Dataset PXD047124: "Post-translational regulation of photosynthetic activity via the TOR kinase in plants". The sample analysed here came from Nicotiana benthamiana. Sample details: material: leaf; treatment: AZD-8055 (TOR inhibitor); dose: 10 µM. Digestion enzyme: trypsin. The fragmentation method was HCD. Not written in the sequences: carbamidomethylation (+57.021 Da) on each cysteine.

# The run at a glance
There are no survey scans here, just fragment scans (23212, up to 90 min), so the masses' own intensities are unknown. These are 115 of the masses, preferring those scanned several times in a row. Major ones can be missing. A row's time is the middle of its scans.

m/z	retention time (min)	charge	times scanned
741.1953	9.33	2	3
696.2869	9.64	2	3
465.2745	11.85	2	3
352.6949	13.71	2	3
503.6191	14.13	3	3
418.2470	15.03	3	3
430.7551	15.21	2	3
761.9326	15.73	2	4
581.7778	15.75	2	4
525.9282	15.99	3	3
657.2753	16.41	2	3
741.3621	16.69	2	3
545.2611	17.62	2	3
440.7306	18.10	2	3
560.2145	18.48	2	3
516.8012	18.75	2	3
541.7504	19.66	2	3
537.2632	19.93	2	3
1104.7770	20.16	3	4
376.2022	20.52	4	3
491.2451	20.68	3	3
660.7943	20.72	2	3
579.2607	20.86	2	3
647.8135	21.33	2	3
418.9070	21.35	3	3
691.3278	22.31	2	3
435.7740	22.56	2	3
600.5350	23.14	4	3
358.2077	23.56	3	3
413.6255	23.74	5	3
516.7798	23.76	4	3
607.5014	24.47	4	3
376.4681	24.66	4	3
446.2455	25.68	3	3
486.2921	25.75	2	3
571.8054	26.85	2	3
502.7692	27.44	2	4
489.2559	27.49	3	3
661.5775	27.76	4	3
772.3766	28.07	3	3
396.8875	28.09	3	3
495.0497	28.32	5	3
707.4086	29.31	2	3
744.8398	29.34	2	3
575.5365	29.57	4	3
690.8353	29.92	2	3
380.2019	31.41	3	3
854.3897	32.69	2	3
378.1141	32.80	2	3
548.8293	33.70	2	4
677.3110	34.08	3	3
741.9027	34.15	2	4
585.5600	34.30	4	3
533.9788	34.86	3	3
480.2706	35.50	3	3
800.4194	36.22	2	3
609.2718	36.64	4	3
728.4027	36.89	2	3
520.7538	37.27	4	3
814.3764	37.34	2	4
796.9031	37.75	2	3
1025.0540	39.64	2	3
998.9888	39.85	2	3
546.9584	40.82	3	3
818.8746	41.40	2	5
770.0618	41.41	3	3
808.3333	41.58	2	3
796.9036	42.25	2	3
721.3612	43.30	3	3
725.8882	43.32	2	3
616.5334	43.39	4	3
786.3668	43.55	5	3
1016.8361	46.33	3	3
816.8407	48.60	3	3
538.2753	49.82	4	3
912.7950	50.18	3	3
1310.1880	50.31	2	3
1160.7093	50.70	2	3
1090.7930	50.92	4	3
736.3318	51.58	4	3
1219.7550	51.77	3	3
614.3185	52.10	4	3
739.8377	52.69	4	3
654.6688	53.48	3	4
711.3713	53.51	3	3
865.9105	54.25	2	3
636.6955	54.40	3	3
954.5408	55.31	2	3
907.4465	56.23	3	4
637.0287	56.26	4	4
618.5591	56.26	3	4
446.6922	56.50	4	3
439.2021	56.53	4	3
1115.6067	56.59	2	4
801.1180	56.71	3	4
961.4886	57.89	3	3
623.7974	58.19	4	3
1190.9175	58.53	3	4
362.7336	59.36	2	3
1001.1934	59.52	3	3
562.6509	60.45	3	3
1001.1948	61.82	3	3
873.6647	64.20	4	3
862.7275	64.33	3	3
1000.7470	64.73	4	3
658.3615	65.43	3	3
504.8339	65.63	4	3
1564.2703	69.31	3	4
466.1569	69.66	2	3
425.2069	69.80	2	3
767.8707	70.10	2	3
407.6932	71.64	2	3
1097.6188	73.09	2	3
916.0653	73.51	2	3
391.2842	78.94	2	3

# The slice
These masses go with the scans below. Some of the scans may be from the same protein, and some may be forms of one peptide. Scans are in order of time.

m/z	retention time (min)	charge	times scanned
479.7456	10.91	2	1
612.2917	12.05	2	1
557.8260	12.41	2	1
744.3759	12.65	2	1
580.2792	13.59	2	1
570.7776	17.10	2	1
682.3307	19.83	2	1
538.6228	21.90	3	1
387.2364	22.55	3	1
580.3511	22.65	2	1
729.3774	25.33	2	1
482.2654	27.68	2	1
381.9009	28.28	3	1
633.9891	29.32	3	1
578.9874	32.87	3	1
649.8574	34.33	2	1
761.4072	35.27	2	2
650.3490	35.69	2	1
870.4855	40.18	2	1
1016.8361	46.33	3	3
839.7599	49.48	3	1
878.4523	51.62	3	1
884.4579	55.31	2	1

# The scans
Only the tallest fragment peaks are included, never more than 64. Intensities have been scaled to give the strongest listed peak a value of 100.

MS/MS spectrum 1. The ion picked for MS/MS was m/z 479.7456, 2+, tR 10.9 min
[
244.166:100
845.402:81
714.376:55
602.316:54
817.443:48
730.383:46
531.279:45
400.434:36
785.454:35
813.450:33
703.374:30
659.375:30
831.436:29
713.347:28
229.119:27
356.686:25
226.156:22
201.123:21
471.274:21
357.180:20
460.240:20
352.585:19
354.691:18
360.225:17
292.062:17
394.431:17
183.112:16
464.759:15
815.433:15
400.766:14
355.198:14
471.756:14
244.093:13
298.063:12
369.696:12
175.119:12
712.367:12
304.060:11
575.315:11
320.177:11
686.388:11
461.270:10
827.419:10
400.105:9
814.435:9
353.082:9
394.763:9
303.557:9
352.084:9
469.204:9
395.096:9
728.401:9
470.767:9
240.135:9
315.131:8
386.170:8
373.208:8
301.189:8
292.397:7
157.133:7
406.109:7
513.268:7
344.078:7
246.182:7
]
Interpretation: IDQAASEPK
Confidence in the match: 0.99
Alternatives: none close
Assignments:
a2: 201.123
y2-H2O: 226.156
b2: 229.119
y2: 244.166
int. DQA: 315.131
y3-H2O: 355.198
y7-H2O++: 356.686
b3: 357.180
y3: 373.208
int. DQAA: 386.170
y4: 460.240
y5-H2O: 513.268
y5: 531.279
y6: 602.316
y7-H2O: 712.367
y7-NH3: 713.347
y8: 845.402

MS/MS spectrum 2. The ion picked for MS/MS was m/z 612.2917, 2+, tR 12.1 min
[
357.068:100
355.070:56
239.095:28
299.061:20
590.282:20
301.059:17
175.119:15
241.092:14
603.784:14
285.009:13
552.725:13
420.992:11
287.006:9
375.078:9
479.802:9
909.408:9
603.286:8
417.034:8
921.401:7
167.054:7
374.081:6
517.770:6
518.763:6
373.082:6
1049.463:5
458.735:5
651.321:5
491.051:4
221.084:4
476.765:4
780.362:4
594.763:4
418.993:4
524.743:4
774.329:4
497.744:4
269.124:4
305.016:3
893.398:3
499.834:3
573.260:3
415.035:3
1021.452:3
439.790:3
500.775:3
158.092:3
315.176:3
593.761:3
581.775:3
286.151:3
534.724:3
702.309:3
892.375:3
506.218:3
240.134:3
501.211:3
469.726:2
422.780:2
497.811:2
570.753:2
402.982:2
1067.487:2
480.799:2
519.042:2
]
Interpretation: TGREENSFQR
Confidence in the match: 0.99
Alternatives: none close
Assignments:
y1-NH3: 158.092
y1: 175.119
y2-NH3: 286.151
b3: 315.176
y8-NH3++: 524.743
b5: 573.260
prec-H2O++: 603.286
prec-NH3++: 603.784
y5: 651.321
b7: 774.329
y6: 780.362
y7-NH3: 892.375
y7: 909.408
b8: 921.401
b9: 1049.463

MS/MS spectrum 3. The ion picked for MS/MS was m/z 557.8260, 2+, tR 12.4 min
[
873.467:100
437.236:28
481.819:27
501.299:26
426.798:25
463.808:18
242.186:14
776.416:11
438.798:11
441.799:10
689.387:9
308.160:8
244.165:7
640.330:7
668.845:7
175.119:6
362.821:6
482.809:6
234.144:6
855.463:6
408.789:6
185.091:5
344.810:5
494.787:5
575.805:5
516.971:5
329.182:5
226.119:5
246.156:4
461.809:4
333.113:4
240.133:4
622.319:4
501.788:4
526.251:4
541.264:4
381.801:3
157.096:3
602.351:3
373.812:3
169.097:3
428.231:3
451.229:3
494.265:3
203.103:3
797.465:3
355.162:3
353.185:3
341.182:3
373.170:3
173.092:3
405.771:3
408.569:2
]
Interpretation: IKPSSTPAVSK
Confidence in the match: 0.95
Alternatives: none close
Assignments:
int. PS-CO: 157.096
int. PA: 169.097
int. PS: 185.091
y2: 234.144
b2: 242.186
int. PSST: 373.170
y9-H2O++: 428.231
y9++: 437.236
y5: 501.299
int. PSSTPA: 541.264
y6: 602.351
y7: 689.387
y8: 776.416
y9-H2O: 855.463
y9: 873.467

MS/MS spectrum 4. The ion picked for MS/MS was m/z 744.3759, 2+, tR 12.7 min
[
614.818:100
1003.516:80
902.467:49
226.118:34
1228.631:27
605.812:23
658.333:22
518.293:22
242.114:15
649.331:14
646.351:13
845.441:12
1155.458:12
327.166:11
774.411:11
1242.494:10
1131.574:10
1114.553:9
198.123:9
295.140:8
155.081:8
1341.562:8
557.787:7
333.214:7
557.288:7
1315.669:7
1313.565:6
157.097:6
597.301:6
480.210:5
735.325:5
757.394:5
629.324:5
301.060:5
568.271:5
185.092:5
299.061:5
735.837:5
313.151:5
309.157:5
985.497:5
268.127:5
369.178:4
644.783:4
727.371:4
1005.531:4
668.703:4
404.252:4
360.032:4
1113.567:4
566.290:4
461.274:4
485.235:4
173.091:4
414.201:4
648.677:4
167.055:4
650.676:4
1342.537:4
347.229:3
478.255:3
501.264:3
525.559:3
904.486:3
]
Interpretation: ATSPQTGAQQGGGSLK
Confidence in the match: 0.99
Alternatives: none close
Assignments:
b2-H2O: 155.081
int. SP-CO: 157.097
b2: 173.091
int. SP: 185.092
int. PQ-CO: 198.123
int. PQ: 226.118
b3-H2O: 242.114
int. SPQ-H2O: 295.140
int. PQT-H2O: 309.157
int. SPQ: 313.151
int. PQT: 327.166
y3: 347.229
y4: 404.252
int. TSPQ: 414.201
y5: 461.274
b5: 485.235
y6-NH3: 501.264
y6: 518.293
y12-H2O++: 557.288
y12-H2O++ 13C: 557.787
y12++: 566.290
b6-H2O: 568.271
y13-H2O++: 605.812
y13++: 614.818
y7-NH3: 629.324
y7: 646.351
y14-H2O++: 649.331
y14++: 658.333
y8: 774.411
y9: 845.441
y10: 902.467
y11-H2O: 985.497
y11: 1003.516
y12-H2O: 1113.567
y12-NH3: 1114.553
y12: 1131.574
y13: 1228.631
y14: 1315.669

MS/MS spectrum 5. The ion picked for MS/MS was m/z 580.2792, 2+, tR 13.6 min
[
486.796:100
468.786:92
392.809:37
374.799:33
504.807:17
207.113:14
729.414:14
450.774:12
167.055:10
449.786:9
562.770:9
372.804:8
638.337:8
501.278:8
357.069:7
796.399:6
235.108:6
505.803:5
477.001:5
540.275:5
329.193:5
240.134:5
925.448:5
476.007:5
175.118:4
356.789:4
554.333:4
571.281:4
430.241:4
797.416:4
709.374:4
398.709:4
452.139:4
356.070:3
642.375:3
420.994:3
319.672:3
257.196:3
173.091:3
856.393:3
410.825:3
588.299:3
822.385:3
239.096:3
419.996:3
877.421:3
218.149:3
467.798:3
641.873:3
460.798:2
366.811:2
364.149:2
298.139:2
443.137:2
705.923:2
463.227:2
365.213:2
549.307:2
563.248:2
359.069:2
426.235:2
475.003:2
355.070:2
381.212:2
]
Interpretation: SFESAHATPGR
Confidence in the match: 0.90
Alternatives: none close
Assignments:
y1: 175.118
a2: 207.113
b2: 235.108
y6++: 319.672
y3: 329.193
b3: 364.149
y8++: 398.709
y4: 430.241
y9++: 463.227
y5: 501.278
y6: 638.337
y7: 709.374
y8: 796.399
y9: 925.448

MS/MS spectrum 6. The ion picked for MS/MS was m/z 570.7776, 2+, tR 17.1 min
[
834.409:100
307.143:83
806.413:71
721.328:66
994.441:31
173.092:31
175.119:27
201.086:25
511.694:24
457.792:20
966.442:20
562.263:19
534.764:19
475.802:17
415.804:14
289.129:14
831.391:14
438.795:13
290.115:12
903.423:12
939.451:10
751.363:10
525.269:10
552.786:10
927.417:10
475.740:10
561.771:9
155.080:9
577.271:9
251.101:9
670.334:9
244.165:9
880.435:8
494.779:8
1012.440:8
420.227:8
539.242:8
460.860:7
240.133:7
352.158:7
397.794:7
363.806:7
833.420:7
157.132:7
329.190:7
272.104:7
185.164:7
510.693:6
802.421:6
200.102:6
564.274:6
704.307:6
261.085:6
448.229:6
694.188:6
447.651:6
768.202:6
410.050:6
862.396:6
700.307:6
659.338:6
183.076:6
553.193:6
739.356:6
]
Interpretation: RGFSESGLCK
Confidence in the match: 0.99
Alternatives: none close
Assignments:
y2-NH3: 290.115
y2: 307.143
b7-H2O++: 352.158
y3: 420.227
b4: 448.229
prec-H2O++: 561.771
prec-NH3++: 562.263
y5: 564.274
b5: 577.271
b7-NH3: 704.307
b7: 721.328
a8: 806.413
b8: 834.409
y8: 927.417
y9-H2O: 966.442
b9: 994.441

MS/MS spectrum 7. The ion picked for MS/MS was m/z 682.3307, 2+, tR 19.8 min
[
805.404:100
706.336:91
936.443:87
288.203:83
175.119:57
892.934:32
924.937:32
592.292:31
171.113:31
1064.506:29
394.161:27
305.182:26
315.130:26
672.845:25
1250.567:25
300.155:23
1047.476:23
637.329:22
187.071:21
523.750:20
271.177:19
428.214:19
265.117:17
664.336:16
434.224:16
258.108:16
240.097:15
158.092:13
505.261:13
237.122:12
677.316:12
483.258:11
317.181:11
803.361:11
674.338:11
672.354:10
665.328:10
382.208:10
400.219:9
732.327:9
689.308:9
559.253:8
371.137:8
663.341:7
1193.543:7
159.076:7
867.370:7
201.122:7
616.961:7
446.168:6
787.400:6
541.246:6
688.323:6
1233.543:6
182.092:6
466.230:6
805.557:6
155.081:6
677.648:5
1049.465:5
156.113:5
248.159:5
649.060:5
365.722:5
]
Interpretation: LGEQMVNSAEGTK
Confidence in the match: 0.99
Alternatives: none close
Assignments:
int. SA: 159.076
b2: 171.113
int. GE: 187.071
int. EQ-H2O: 240.097
y2: 248.159
int. EQ: 258.108
b3: 300.155
y3: 305.182
int. GEQ: 315.130
a4: 400.219
b4: 428.214
y4: 434.224
int. GEQM: 446.168
y5: 505.261
y10-H2O++: 523.750
b5-H2O: 541.246
b5: 559.253
y6: 592.292
y7-H2O: 688.323
y7-NH3: 689.308
y7: 706.336
y8-H2O: 787.400
y8: 805.404
y9: 936.443
y10-NH3: 1047.476
y10: 1064.506
y11: 1193.543
y12-NH3: 1233.543
y12: 1250.567

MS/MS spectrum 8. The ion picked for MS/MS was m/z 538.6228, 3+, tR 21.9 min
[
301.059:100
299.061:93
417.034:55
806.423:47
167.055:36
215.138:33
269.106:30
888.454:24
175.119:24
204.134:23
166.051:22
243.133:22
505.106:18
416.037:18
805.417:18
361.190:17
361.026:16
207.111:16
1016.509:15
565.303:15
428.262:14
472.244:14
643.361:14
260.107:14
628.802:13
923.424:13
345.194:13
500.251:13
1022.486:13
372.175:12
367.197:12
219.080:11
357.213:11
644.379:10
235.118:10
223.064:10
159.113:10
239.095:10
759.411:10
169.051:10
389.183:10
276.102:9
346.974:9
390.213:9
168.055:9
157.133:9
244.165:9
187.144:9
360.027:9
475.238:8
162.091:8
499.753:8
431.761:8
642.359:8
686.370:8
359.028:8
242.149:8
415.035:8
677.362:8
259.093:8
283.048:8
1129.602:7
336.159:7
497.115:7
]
Interpretation: IEELLQEDQNVKR
Confidence in the match: 0.99
Alternatives: none close
Assignments:
y1: 175.119
a2: 215.138
b2: 243.133
b3: 372.175
y8-H2O++: 499.753
y8-NH3++: 500.251
y9++: 565.303
y5: 644.379
y11-H2O++: 677.362
y11++: 686.370
y6: 759.411
y7: 888.454
y8: 1016.509
y9: 1129.602

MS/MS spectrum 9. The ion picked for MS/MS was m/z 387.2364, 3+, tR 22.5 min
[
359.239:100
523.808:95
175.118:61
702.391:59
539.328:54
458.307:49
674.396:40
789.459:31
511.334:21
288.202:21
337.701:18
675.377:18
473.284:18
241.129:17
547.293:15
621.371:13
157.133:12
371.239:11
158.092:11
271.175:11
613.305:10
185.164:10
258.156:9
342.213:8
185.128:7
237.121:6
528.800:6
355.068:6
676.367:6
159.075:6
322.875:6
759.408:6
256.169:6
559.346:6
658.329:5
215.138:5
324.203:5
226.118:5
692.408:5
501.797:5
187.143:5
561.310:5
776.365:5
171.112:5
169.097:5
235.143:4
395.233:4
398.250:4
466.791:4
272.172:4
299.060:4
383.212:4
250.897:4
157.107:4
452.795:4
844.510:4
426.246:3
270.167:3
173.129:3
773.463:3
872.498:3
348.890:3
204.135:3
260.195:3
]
Interpretation: LTRPAYVALR
Confidence in the match: 0.99
Alternatives: none close
Assignments:
y1-H2O: 157.107
int. AL-CO: 157.133
y1-NH3: 158.092
int. PA: 169.097
int. VA: 171.112
y1: 175.118
int. AL: 185.128
a2: 187.143
b2: 215.138
int. TR: 258.156
b5++: 270.167
y2-NH3: 271.175
y2: 288.202
y3-NH3: 342.213
y3: 359.239
b3: 371.239
y7++: 395.233
int. TRPA: 426.246
y4: 458.307
y8++: 473.284
a5: 511.334
y9++: 523.808
b5: 539.328
y5: 621.371
a6: 674.396
y6-NH3: 675.377
y6: 692.408
b6: 702.391
y7: 789.459
b8: 872.498

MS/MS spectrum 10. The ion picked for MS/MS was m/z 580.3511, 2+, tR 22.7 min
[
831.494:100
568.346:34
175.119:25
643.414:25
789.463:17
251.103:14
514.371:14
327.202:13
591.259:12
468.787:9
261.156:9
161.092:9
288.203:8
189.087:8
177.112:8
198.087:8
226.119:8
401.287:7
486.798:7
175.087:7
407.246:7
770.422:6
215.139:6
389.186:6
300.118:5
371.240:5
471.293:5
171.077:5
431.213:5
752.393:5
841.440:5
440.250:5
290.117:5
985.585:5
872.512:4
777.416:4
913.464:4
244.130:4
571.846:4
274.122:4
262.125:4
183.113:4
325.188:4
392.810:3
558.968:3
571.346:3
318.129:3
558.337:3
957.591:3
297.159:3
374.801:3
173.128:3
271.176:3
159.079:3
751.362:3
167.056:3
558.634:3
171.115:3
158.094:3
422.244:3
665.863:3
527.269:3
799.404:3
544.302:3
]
Same neutral mass as scan 9, in a different charge state and at about the same time. Shared peaks include that scan's b2, b3, y1, y2 and y7.
Interpretation: LTRPAYVALR
Confidence in the match: 0.90
Alternatives: none close
Assignments:
y1-NH3: 158.094
y1: 175.119
b2: 215.139
y2-NH3: 271.176
y2: 288.203
b3: 371.240
prec-H2O++: 571.346
prec-H2O++ 13C: 571.846
y7: 789.463
a9: 957.591
b9: 985.585

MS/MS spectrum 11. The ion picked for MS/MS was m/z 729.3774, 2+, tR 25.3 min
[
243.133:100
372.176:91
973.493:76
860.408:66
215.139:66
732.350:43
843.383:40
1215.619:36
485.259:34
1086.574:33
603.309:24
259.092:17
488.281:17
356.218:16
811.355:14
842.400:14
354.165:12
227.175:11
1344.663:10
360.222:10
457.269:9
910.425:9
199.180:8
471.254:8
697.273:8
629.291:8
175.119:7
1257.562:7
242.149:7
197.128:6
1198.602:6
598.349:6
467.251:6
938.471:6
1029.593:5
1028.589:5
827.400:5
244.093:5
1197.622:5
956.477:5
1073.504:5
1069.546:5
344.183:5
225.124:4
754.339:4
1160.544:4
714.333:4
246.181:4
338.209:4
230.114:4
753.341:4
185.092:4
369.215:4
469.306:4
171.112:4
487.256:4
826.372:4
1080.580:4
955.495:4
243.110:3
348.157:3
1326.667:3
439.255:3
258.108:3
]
Relative to scan 8, this peptide measures about 156.11 Da lighter. The peaks in common include that scan's b2 and b3. Moved by the same mass: scan 8's y5 to 488.281 (y4 here), y6 to 603.309 (y5 here), y7 to 732.350 (y6 here), y8 to 860.408 (y7 here), y9 to 973.493 (y8 here).
Interpretation: IEELLQEDQNVK
Confidence in the match: 0.99
Alternatives: none close
Assignments:
int. LL-CO: 199.180
a2: 215.139
b2-H2O: 225.124
int. LL: 227.175
int. QE-CO: 230.114
int. LQ: 242.149
int. QN: 243.110
b2: 243.133
int. DQ: 244.093
y2: 246.181
int. QE: 258.108
int. EE: 259.092
int. ELL-H2O: 338.209
a3: 344.183
b3-H2O: 354.165
int. ELL: 356.218
y3: 360.222
b3: 372.176
b4-H2O: 467.251
y4-NH3: 471.254
b4: 485.259
y4: 488.281
b5: 598.349
y5: 603.309
y6: 732.350
y7-H2O: 842.400
y7-NH3: 843.383
y7: 860.408
y8: 973.493
y9-NH3: 1069.546
y9: 1086.574
y10-NH3: 1198.602
y10: 1215.619
y11: 1344.663

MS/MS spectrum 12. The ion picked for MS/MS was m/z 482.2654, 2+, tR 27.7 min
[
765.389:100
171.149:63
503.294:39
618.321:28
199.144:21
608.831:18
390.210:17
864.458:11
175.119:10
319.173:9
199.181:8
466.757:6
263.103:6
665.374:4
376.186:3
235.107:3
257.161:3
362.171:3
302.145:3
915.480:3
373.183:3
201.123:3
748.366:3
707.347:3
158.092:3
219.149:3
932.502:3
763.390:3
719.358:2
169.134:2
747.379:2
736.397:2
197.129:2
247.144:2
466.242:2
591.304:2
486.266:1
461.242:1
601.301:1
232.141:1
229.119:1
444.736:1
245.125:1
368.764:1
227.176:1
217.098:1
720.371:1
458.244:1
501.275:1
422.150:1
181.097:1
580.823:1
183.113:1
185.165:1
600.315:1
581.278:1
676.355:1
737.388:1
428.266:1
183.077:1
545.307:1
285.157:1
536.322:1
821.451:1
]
Interpretation: VVFDLAGSR
Confidence in the match: 0.99
Alternatives: none close
Assignments:
y1-NH3: 158.092
a2: 171.149
y1: 175.119
b2: 199.144
int. DL-CO: 201.123
int. VF-CO: 219.149
int. DL: 229.119
int. FD-CO: 235.107
y2-NH3: 245.125
int. VF: 247.144
int. FD: 263.103
y3-NH3: 302.145
y3: 319.173
int. VFD: 362.171
y4-NH3: 373.183
int. FDL: 376.186
y4: 390.210
b4: 461.242
y5-NH3: 486.266
y5: 503.294
y6-H2O: 600.315
y6: 618.321
y7-H2O: 747.379
y7-NH3: 748.366
y7: 765.389
y8: 864.458

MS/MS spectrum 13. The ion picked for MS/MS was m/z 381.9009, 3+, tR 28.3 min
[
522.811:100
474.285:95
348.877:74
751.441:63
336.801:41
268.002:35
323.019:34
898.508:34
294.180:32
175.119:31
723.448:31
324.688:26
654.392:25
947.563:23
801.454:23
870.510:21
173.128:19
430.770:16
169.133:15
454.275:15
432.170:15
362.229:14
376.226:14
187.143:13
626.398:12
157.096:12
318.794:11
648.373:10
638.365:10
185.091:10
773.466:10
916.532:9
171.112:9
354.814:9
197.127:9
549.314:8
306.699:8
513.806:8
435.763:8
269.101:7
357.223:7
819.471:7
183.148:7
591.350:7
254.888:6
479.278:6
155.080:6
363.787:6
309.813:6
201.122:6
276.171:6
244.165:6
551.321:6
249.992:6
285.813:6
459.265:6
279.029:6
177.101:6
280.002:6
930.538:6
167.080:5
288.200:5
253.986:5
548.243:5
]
Interpretation: VPSIRPSLFK
Confidence in the match: 0.90
Alternatives: none close
Assignments:
a2: 169.133
b2: 197.127
y2-H2O: 276.171
y2: 294.180
y9+++: 348.877
int. SIR: 357.223
prec-NH3+++: 376.226
y7++: 430.770
int. PSIR: 454.275
y8++: 474.285
y9-H2O++: 513.806
y9++: 522.811
y5: 591.350
y8-NH3: 930.538
y8: 947.563

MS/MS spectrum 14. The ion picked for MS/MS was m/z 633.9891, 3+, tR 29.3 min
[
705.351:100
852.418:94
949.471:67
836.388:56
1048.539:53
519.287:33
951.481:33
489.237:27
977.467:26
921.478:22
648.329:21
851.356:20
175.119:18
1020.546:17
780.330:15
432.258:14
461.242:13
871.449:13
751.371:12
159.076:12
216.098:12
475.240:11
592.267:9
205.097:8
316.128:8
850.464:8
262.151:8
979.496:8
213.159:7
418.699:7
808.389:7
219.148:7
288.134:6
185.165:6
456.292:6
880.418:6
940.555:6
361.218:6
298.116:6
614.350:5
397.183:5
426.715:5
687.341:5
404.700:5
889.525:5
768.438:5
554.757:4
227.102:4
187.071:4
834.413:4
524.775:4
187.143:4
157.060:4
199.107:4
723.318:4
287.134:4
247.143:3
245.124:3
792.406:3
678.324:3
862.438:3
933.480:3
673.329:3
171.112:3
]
Interpretation: SASSRPSYIVFGESAVSR
Confidence in the match: 0.99
Alternatives: none close
Assignments:
b2: 159.076
int. AV: 171.112
y1: 175.119
int. IV-CO: 185.165
int. GE: 187.071
int. FG: 205.097
int. IV: 213.159
int. VF-CO: 219.148
b5++: 245.124
int. VF: 247.143
y2: 262.151
y3: 361.218
b8++: 418.699
y8++: 426.715
y4: 432.258
a5: 461.242
b9++: 475.240
b5: 489.237
y5: 519.287
b10++: 524.775
y6: 648.329
b7: 673.329
y7-H2O: 687.341
y7: 705.351
a8: 808.389
y8-H2O: 834.413
b8: 836.388
y8: 852.418
y16-H2O++: 862.438
y16++: 871.449
a9: 921.478
y9-H2O: 933.480
b9: 949.471
y9: 951.481
a10: 1020.546
b10: 1048.539

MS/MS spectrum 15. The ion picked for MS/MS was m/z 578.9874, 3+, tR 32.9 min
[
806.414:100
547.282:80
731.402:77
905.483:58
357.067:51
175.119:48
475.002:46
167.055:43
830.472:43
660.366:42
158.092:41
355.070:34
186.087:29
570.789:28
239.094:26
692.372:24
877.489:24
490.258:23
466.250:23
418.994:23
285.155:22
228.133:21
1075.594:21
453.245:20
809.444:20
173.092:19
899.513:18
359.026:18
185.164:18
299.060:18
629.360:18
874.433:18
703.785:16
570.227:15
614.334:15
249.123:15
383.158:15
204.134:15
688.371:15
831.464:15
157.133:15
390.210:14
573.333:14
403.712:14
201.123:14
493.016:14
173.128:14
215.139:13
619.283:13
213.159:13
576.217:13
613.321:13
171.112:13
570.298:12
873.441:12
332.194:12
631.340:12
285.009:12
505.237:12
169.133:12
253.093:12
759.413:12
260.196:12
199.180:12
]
Interpretation: RSSTFLNVVAIGGTGAGK
Confidence in the match: 0.99
Alternatives: none close
Assignments:
int. GAG: 186.087
y2: 204.134
int. IGG: 228.133
y4: 332.194
b7++: 403.712
b8++: 453.245
y6: 490.258
y7: 547.282
y8: 660.366
b6: 692.372
y9: 731.402
b7: 806.414
y10: 830.472
a8: 877.489
b8: 905.483
b10: 1075.594

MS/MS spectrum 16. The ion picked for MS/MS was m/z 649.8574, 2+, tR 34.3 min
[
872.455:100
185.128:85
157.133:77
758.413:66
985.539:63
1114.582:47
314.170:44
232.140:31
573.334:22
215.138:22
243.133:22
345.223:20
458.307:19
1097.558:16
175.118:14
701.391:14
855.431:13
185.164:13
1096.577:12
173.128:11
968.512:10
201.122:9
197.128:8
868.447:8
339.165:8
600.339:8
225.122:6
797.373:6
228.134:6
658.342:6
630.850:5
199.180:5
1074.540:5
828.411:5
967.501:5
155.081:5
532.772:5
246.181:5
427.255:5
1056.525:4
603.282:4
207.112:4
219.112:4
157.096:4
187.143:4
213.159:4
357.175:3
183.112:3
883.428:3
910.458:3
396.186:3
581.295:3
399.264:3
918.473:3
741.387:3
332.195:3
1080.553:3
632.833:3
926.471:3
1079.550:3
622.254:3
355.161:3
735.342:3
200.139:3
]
Interpretation: ALELNGQDLLGR
Confidence in the match: 0.99
Alternatives: none close
Assignments:
a2: 157.133
y1: 175.118
b2: 185.128
int. LN-CO: 200.139
int. LE-CO: 215.138
int. LE-H2O: 225.122
int. LN: 228.134
y2: 232.140
int. LE: 243.133
b3: 314.170
int. ELN-H2O: 339.165
y3: 345.223
int. ELN: 357.175
b4: 427.255
y4: 458.307
y5: 573.334
b6-NH3: 581.295
y6: 701.391
y7-NH3: 741.387
y7: 758.413
y8-NH3: 855.431
y8: 872.455
y9-NH3: 968.512
y9: 985.539
y10-H2O: 1096.577
y10-NH3: 1097.558
y10: 1114.582

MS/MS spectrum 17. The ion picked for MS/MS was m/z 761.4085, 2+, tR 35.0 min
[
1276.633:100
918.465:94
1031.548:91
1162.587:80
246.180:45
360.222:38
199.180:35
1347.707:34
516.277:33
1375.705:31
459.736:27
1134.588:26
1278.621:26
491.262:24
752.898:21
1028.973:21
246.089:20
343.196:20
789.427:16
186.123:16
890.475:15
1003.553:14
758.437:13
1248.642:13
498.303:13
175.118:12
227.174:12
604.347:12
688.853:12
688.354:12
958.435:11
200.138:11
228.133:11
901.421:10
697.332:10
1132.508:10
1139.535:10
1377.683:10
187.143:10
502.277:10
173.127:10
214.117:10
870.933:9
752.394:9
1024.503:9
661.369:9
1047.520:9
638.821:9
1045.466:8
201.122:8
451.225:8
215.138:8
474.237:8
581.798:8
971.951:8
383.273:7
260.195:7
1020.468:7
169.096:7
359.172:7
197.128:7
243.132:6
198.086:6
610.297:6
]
Interpretation: LLRDYQELMNVK
Confidence in the match: 0.99
Alternatives: none close
Assignments:
int. NV-CO: 186.123
a2: 199.180
int. NV: 214.117
int. EL-CO: 215.138
b2: 227.174
int. EL: 243.132
int. MN: 246.089
y2: 246.180
y3-NH3: 343.196
int. LMN: 359.172
y3: 360.222
b3: 383.273
b7-NH3++: 451.225
b7++: 459.736
y4-NH3: 474.237
y4: 491.262
b4: 498.303
b8++: 516.277
b9++: 581.798
y5: 604.347
b10++: 638.821
b5: 661.369
b11++: 688.354
b11++ 13C: 688.853
prec-H2O++: 752.394
prec-NH3++: 752.898
b6: 789.427
a7: 890.475
b7: 918.465
a8: 1003.553
y8: 1024.503
b8: 1031.548
a9: 1134.588
y9: 1139.535
b9: 1162.587
a10: 1248.642
b10: 1276.633
y10-NH3: 1278.621
a11: 1347.707
b11: 1375.705

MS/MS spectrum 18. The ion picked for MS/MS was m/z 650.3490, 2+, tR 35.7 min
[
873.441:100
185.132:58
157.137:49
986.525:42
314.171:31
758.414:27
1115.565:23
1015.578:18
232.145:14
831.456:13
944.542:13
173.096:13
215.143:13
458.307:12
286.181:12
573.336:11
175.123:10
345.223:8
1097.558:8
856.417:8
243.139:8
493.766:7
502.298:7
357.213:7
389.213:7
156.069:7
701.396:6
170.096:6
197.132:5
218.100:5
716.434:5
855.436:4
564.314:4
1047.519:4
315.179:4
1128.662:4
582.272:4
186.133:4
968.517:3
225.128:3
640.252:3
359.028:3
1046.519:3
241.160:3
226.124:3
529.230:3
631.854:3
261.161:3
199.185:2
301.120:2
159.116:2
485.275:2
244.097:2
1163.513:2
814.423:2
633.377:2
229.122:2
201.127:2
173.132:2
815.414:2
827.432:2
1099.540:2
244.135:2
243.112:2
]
Relative to scan 16, the neutral mass is about 0.98 Da heavier. Recurring here: scan 16's b3, y3, y4, y5, y6 and y7. Shifted by that mass: scan 16's y8 to 873.441, y9 to 986.525, y10 to 1115.565.
Interpretation: ALELN(deam)GQDLLGR
Confidence in the match: 0.99
Alternatives: none close
Assignments:
b3: 314.171
y3: 345.223
y4: 458.307
y9++: 493.766
y5: 573.336
b6-NH3: 582.272
y6: 701.396
y7: 758.414
y8-H2O: 855.436
y8-NH3: 856.417
y8: 873.441
y9-H2O: 968.517
y9: 986.525
y10-H2O: 1097.558
y10: 1115.565

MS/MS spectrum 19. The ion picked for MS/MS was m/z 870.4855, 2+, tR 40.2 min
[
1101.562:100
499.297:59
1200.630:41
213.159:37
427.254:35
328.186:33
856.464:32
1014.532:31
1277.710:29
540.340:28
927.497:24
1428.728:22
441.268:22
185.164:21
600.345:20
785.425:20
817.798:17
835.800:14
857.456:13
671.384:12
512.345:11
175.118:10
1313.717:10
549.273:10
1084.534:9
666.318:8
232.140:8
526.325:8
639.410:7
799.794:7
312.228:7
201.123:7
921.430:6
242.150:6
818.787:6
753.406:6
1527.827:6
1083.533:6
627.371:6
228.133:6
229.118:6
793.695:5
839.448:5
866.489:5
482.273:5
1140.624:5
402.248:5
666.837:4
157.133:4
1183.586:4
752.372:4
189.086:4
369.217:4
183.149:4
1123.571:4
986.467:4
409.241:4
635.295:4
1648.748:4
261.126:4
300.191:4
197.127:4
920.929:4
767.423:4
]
Interpretation: VLVDLVSSAANATPGLGR
Confidence in the match: 0.99
Alternatives: none close
Assignments:
y1: 175.118
a2: 185.164
int. DL-CO: 201.123
b2: 213.159
int. GLG: 228.133
int. DL: 229.118
y2: 232.140
int. LVS: 300.191
b3: 312.228
int. LVD: 328.186
y4: 402.248
b4-H2O: 409.241
b4: 427.254
int. LVDL: 441.268
y5-NH3: 482.273
y5: 499.297
a5: 512.345
b5: 540.340
y6: 600.345
b6: 639.410
y7: 671.384
y8-H2O: 767.423
y8: 785.425
y9: 856.464
b9-H2O: 866.489
y10: 927.497
y11: 1014.532
y12-NH3: 1084.534
y12: 1101.562
b12: 1140.624
y13: 1200.630
y14: 1313.717
y15: 1428.728

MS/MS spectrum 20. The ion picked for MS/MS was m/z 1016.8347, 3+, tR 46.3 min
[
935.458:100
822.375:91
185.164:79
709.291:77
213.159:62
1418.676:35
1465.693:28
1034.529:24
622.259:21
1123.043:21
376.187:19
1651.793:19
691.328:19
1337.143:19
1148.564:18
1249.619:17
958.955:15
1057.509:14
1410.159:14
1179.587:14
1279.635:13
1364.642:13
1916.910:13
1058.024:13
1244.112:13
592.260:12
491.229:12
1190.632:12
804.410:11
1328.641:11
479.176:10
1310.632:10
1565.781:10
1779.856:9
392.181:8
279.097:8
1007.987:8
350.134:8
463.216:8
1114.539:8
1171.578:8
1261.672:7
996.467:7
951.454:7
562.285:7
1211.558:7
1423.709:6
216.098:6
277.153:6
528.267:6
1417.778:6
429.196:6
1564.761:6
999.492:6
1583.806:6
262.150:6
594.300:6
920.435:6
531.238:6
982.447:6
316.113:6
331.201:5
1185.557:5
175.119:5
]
Interpretation: VLYDAEISQIHQSVTDTNVILSMDNSR
Confidence in the match: 0.99
Alternatives: none close
Assignments:
y1: 175.119
a2: 185.164
b2: 213.159
int. SQ: 216.098
y2: 262.150
int. LY: 277.153
int. YD: 279.097
int. DAE: 316.113
int. YDA: 350.134
int. LYD: 392.181
int. DAEI: 429.196
int. LYDA: 463.216
int. YDAE: 479.176
b5: 562.285
y5: 622.259
b6: 691.328
y6: 709.291
b7: 804.410
y7: 822.375
y8: 935.458
y17++: 958.955
b18++: 1007.987
y9: 1034.529
y20-NH3++: 1114.539
y20++: 1123.043
y10: 1148.564
y21++: 1179.587
y22++: 1244.112
y11: 1249.619
b23++: 1279.635
b24-NH3++: 1328.641
b24++: 1337.143
y12: 1364.642
y25-NH3++: 1410.159
y25++: 1418.676
y13: 1465.693
y14: 1564.761
b14-H2O: 1565.781
b14: 1583.806
y15: 1651.793
y16: 1779.856
y17: 1916.910

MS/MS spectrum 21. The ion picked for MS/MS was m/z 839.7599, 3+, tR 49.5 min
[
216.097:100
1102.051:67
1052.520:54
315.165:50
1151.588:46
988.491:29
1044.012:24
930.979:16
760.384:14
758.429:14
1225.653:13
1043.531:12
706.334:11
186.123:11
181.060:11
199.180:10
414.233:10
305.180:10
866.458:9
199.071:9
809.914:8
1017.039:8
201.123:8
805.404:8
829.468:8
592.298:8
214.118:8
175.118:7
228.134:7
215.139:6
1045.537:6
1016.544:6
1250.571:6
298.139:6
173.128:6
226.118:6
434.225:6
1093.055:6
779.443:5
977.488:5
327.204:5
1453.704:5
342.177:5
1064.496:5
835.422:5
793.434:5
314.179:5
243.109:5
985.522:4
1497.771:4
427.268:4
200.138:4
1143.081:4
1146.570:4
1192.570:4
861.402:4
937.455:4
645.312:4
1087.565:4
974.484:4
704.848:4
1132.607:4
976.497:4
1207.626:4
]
Relative to scan 7, this peptide measures about 1153.61 Da heavier. Recurring here: scan 7's y3, y4, y6, y7, y8, y10 and y12.
Interpretation: SQVVQDELVRLGEQMVNSAEGTK
Confidence in the match: 0.99
Alternatives: none close
Assignments:
int. VN-CO: 186.123
b2-NH3: 199.071
int. QV-CO: 200.138
int. VN: 214.118
b2: 216.097
int. QV: 228.134
b3-NH3: 298.139
y3: 305.180
b3: 315.165
int. QVV: 327.204
b4: 414.233
y4: 434.225
y6: 592.298
y7: 706.334
y14++: 760.384
y8: 805.404
y15++: 809.914
y16++: 866.458
y17++: 930.979
y18++: 988.491
y19-NH3++: 1044.012
y19++: 1052.520
y10: 1064.496
y20-H2O++: 1093.055
y20++: 1102.051
y21-NH3++: 1143.081
y21++: 1151.588
y12: 1250.571

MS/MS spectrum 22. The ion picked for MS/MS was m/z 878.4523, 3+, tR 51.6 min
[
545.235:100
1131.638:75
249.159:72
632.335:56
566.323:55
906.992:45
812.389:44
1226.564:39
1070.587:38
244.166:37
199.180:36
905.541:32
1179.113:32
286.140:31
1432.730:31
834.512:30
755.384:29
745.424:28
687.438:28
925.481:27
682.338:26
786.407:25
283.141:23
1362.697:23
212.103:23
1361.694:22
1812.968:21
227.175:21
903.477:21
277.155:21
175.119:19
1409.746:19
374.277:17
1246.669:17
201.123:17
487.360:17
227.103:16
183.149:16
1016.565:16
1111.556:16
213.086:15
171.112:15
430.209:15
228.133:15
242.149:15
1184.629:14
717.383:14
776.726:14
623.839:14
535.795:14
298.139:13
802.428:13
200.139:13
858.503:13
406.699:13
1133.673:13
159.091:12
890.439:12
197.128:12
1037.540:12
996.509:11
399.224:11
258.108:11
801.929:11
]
Interpretation: IYPGGAFDPLGLADDPEAFAELKVK
Confidence in the match: 0.99
Alternatives: none close
Assignments:
int. PGG: 212.103
int. GLA: 242.149
a2: 249.159
b2: 277.155
int. PGGA: 283.141
int. PEA: 298.139
y3: 374.277
int. PGGAF: 430.209
y4: 487.360
int. PGGAFD: 545.235
y10++: 566.323
y11++: 623.839
y6: 687.438
y23+++: 786.407
y15++: 801.929
y15++ 13C: 802.428
y7: 834.512
y8: 905.541
y17++: 906.992
y10: 1131.638
y23++: 1179.113
y11: 1246.669
y12: 1361.694
y12 13C: 1362.697
y13: 1432.730
y17: 1812.968

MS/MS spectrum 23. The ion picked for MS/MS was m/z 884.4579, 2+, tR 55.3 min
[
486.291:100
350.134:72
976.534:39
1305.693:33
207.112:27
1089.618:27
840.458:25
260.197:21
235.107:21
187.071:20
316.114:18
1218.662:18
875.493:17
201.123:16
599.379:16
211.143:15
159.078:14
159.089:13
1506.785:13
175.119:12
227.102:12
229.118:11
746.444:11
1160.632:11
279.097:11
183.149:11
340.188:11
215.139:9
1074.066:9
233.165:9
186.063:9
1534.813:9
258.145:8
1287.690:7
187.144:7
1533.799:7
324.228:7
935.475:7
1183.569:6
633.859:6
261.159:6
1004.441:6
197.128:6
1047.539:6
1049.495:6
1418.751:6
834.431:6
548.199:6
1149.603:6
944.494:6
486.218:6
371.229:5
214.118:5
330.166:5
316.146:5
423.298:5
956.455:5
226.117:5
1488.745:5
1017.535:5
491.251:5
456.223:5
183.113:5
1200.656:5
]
Interpretation: AYDLSELTEFLPELK
Confidence in the match: 0.99
Alternatives: none close
Assignments:
int. LS-H2O: 183.113
int. LP-CO: 183.149
int. LT-CO: 187.144
int. LT-H2O: 197.128
int. LS: 201.123
a2: 207.112
int. LP: 211.143
int. LT: 215.139
int. PE: 227.102
int. DL: 229.118
int. FL-CO: 233.165
b2: 235.107
y2: 260.197
int. FL: 261.159
int. YD: 279.097
int. LSE: 330.166
int. LPE: 340.188
b3: 350.134
y3-H2O: 371.229
y4: 486.291
int. LTEF: 491.251
y5: 599.379
y6: 746.444
y7: 875.493
y8: 976.534
y9: 1089.618
y10-H2O: 1200.656
y10: 1218.662
y11-H2O: 1287.690
y11: 1305.693
y13: 1533.799
y13 13C: 1534.813

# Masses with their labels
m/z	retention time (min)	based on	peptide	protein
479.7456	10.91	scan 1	IDQAASEPK	dynamin GTPase (A0A1U7W067)
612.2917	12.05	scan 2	TGREENSFQR	Nucleolin 1 isoform X1 (A0A1U7WV45)
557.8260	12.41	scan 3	IKPSSTPAVSK	Nucleolin 1 isoform X1 (A0A1U7WV45)
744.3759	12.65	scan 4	ATSPQTGAQQGGGSLK	dynamin GTPase (A0A1U7W067)
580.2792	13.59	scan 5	SFESAHATPGR	RIN4
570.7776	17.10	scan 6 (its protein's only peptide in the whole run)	RGFSESGLCK	Zinc finger protein GIS2-like isoform X2 (A0A1U7WP96) (rests on one peptide)
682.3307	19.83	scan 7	LGEQMVNSAEGTK	dynamin GTPase (A0A1U7W067)
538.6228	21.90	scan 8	IEELLQEDQNVKR	dynamin GTPase (A0A1U7W067)
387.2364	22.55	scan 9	LTRPAYVALR	Protein ASPARTIC PROTEASE IN GUARD CELL 2-like (A0A1U7WAF0)
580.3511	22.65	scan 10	LTRPAYVALR	Protein ASPARTIC PROTEASE IN GUARD CELL 2-like (A0A1U7WAF0)
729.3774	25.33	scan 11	IEELLQEDQNVK	dynamin GTPase (A0A1U7W067)
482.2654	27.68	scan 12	VVFDLAGSR	Protein ASPARTIC PROTEASE IN GUARD CELL 2-like (A0A1U7WAF0)
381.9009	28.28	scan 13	VPSIRPSLFK	Protein ASPARTIC PROTEASE IN GUARD CELL 2-like (A0A1U7WAF0)
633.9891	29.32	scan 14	SASSRPSYIVFGESAVSR	a variant or close relative of Protein ASPARTIC PROTEASE IN GUARD CELL 2-like (A0A1U7WAF0)
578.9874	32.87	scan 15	RSSTFLNVVAIGGTGAGK	dynamin GTPase (A0A1U7W067)
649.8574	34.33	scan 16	ALELNGQDLLGR	Nucleolin 1 isoform X1 (A0A1U7WV45)
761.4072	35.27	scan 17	LLRDYQELMNVK	KRT2 of Homo sapiens (or a close relative), a contaminant
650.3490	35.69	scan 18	ALELN(deam)GQDLLGR	Nucleolin 1 isoform X1 (A0A1U7WV45)
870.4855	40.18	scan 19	VLVDLVSSAANATPGLGR	dynamin GTPase (A0A1U7W067)
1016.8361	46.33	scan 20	VLYDAEISQIHQSVTDTNVILSMDNSR	KRT2 of Homo sapiens (or a close relative), a contaminant
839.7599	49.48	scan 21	SQVVQDELVRLGEQMVNSAEGTK	dynamin GTPase (A0A1U7W067)
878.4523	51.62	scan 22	IYPGGAFDPLGLADDPEAFAELKVK	CAB36
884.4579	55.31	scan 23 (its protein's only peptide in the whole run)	AYDLSELTEFLPELK	Ribosome biogenesis protein slx9-like isoform X1 (A0A1S4DNH7) (rests on one peptide)

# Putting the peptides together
- Scans 1, 4, 7, 8, 11, 15, 19 and 21: 8 peptides of dynamin GTPase (LOC104223654, A0A1U7W067, Nicotiana sylvestris). These scans cover residues 33-50, 203-211, 312-334, 434-451, 530-545 and 789-801 of its 916 residues.
- Scans 2, 3, 16 and 18: 3 peptides of Nucleolin 1 isoform X1 (LOC104227888, A0A1U7WV45, Nicotiana sylvestris). These scans cover residues 296-306, 420-431 and 448-457 of its 628 residues.
- Scans 9, 10, 12, 13 and 14: 4 peptides of Protein ASPARTIC PROTEASE IN GUARD CELL 2-like (LOC104225501, A0A1U7WAF0, Nicotiana sylvestris) or of its close relatives.
- Scans 17 and 20: 2 peptides of Keratin, type II cytoskeletal 2 epidermal (KRT2, P35908, Homo sapiens), a common contaminant. These scans cover residues 315-341 and 459-470 of its 639 residues.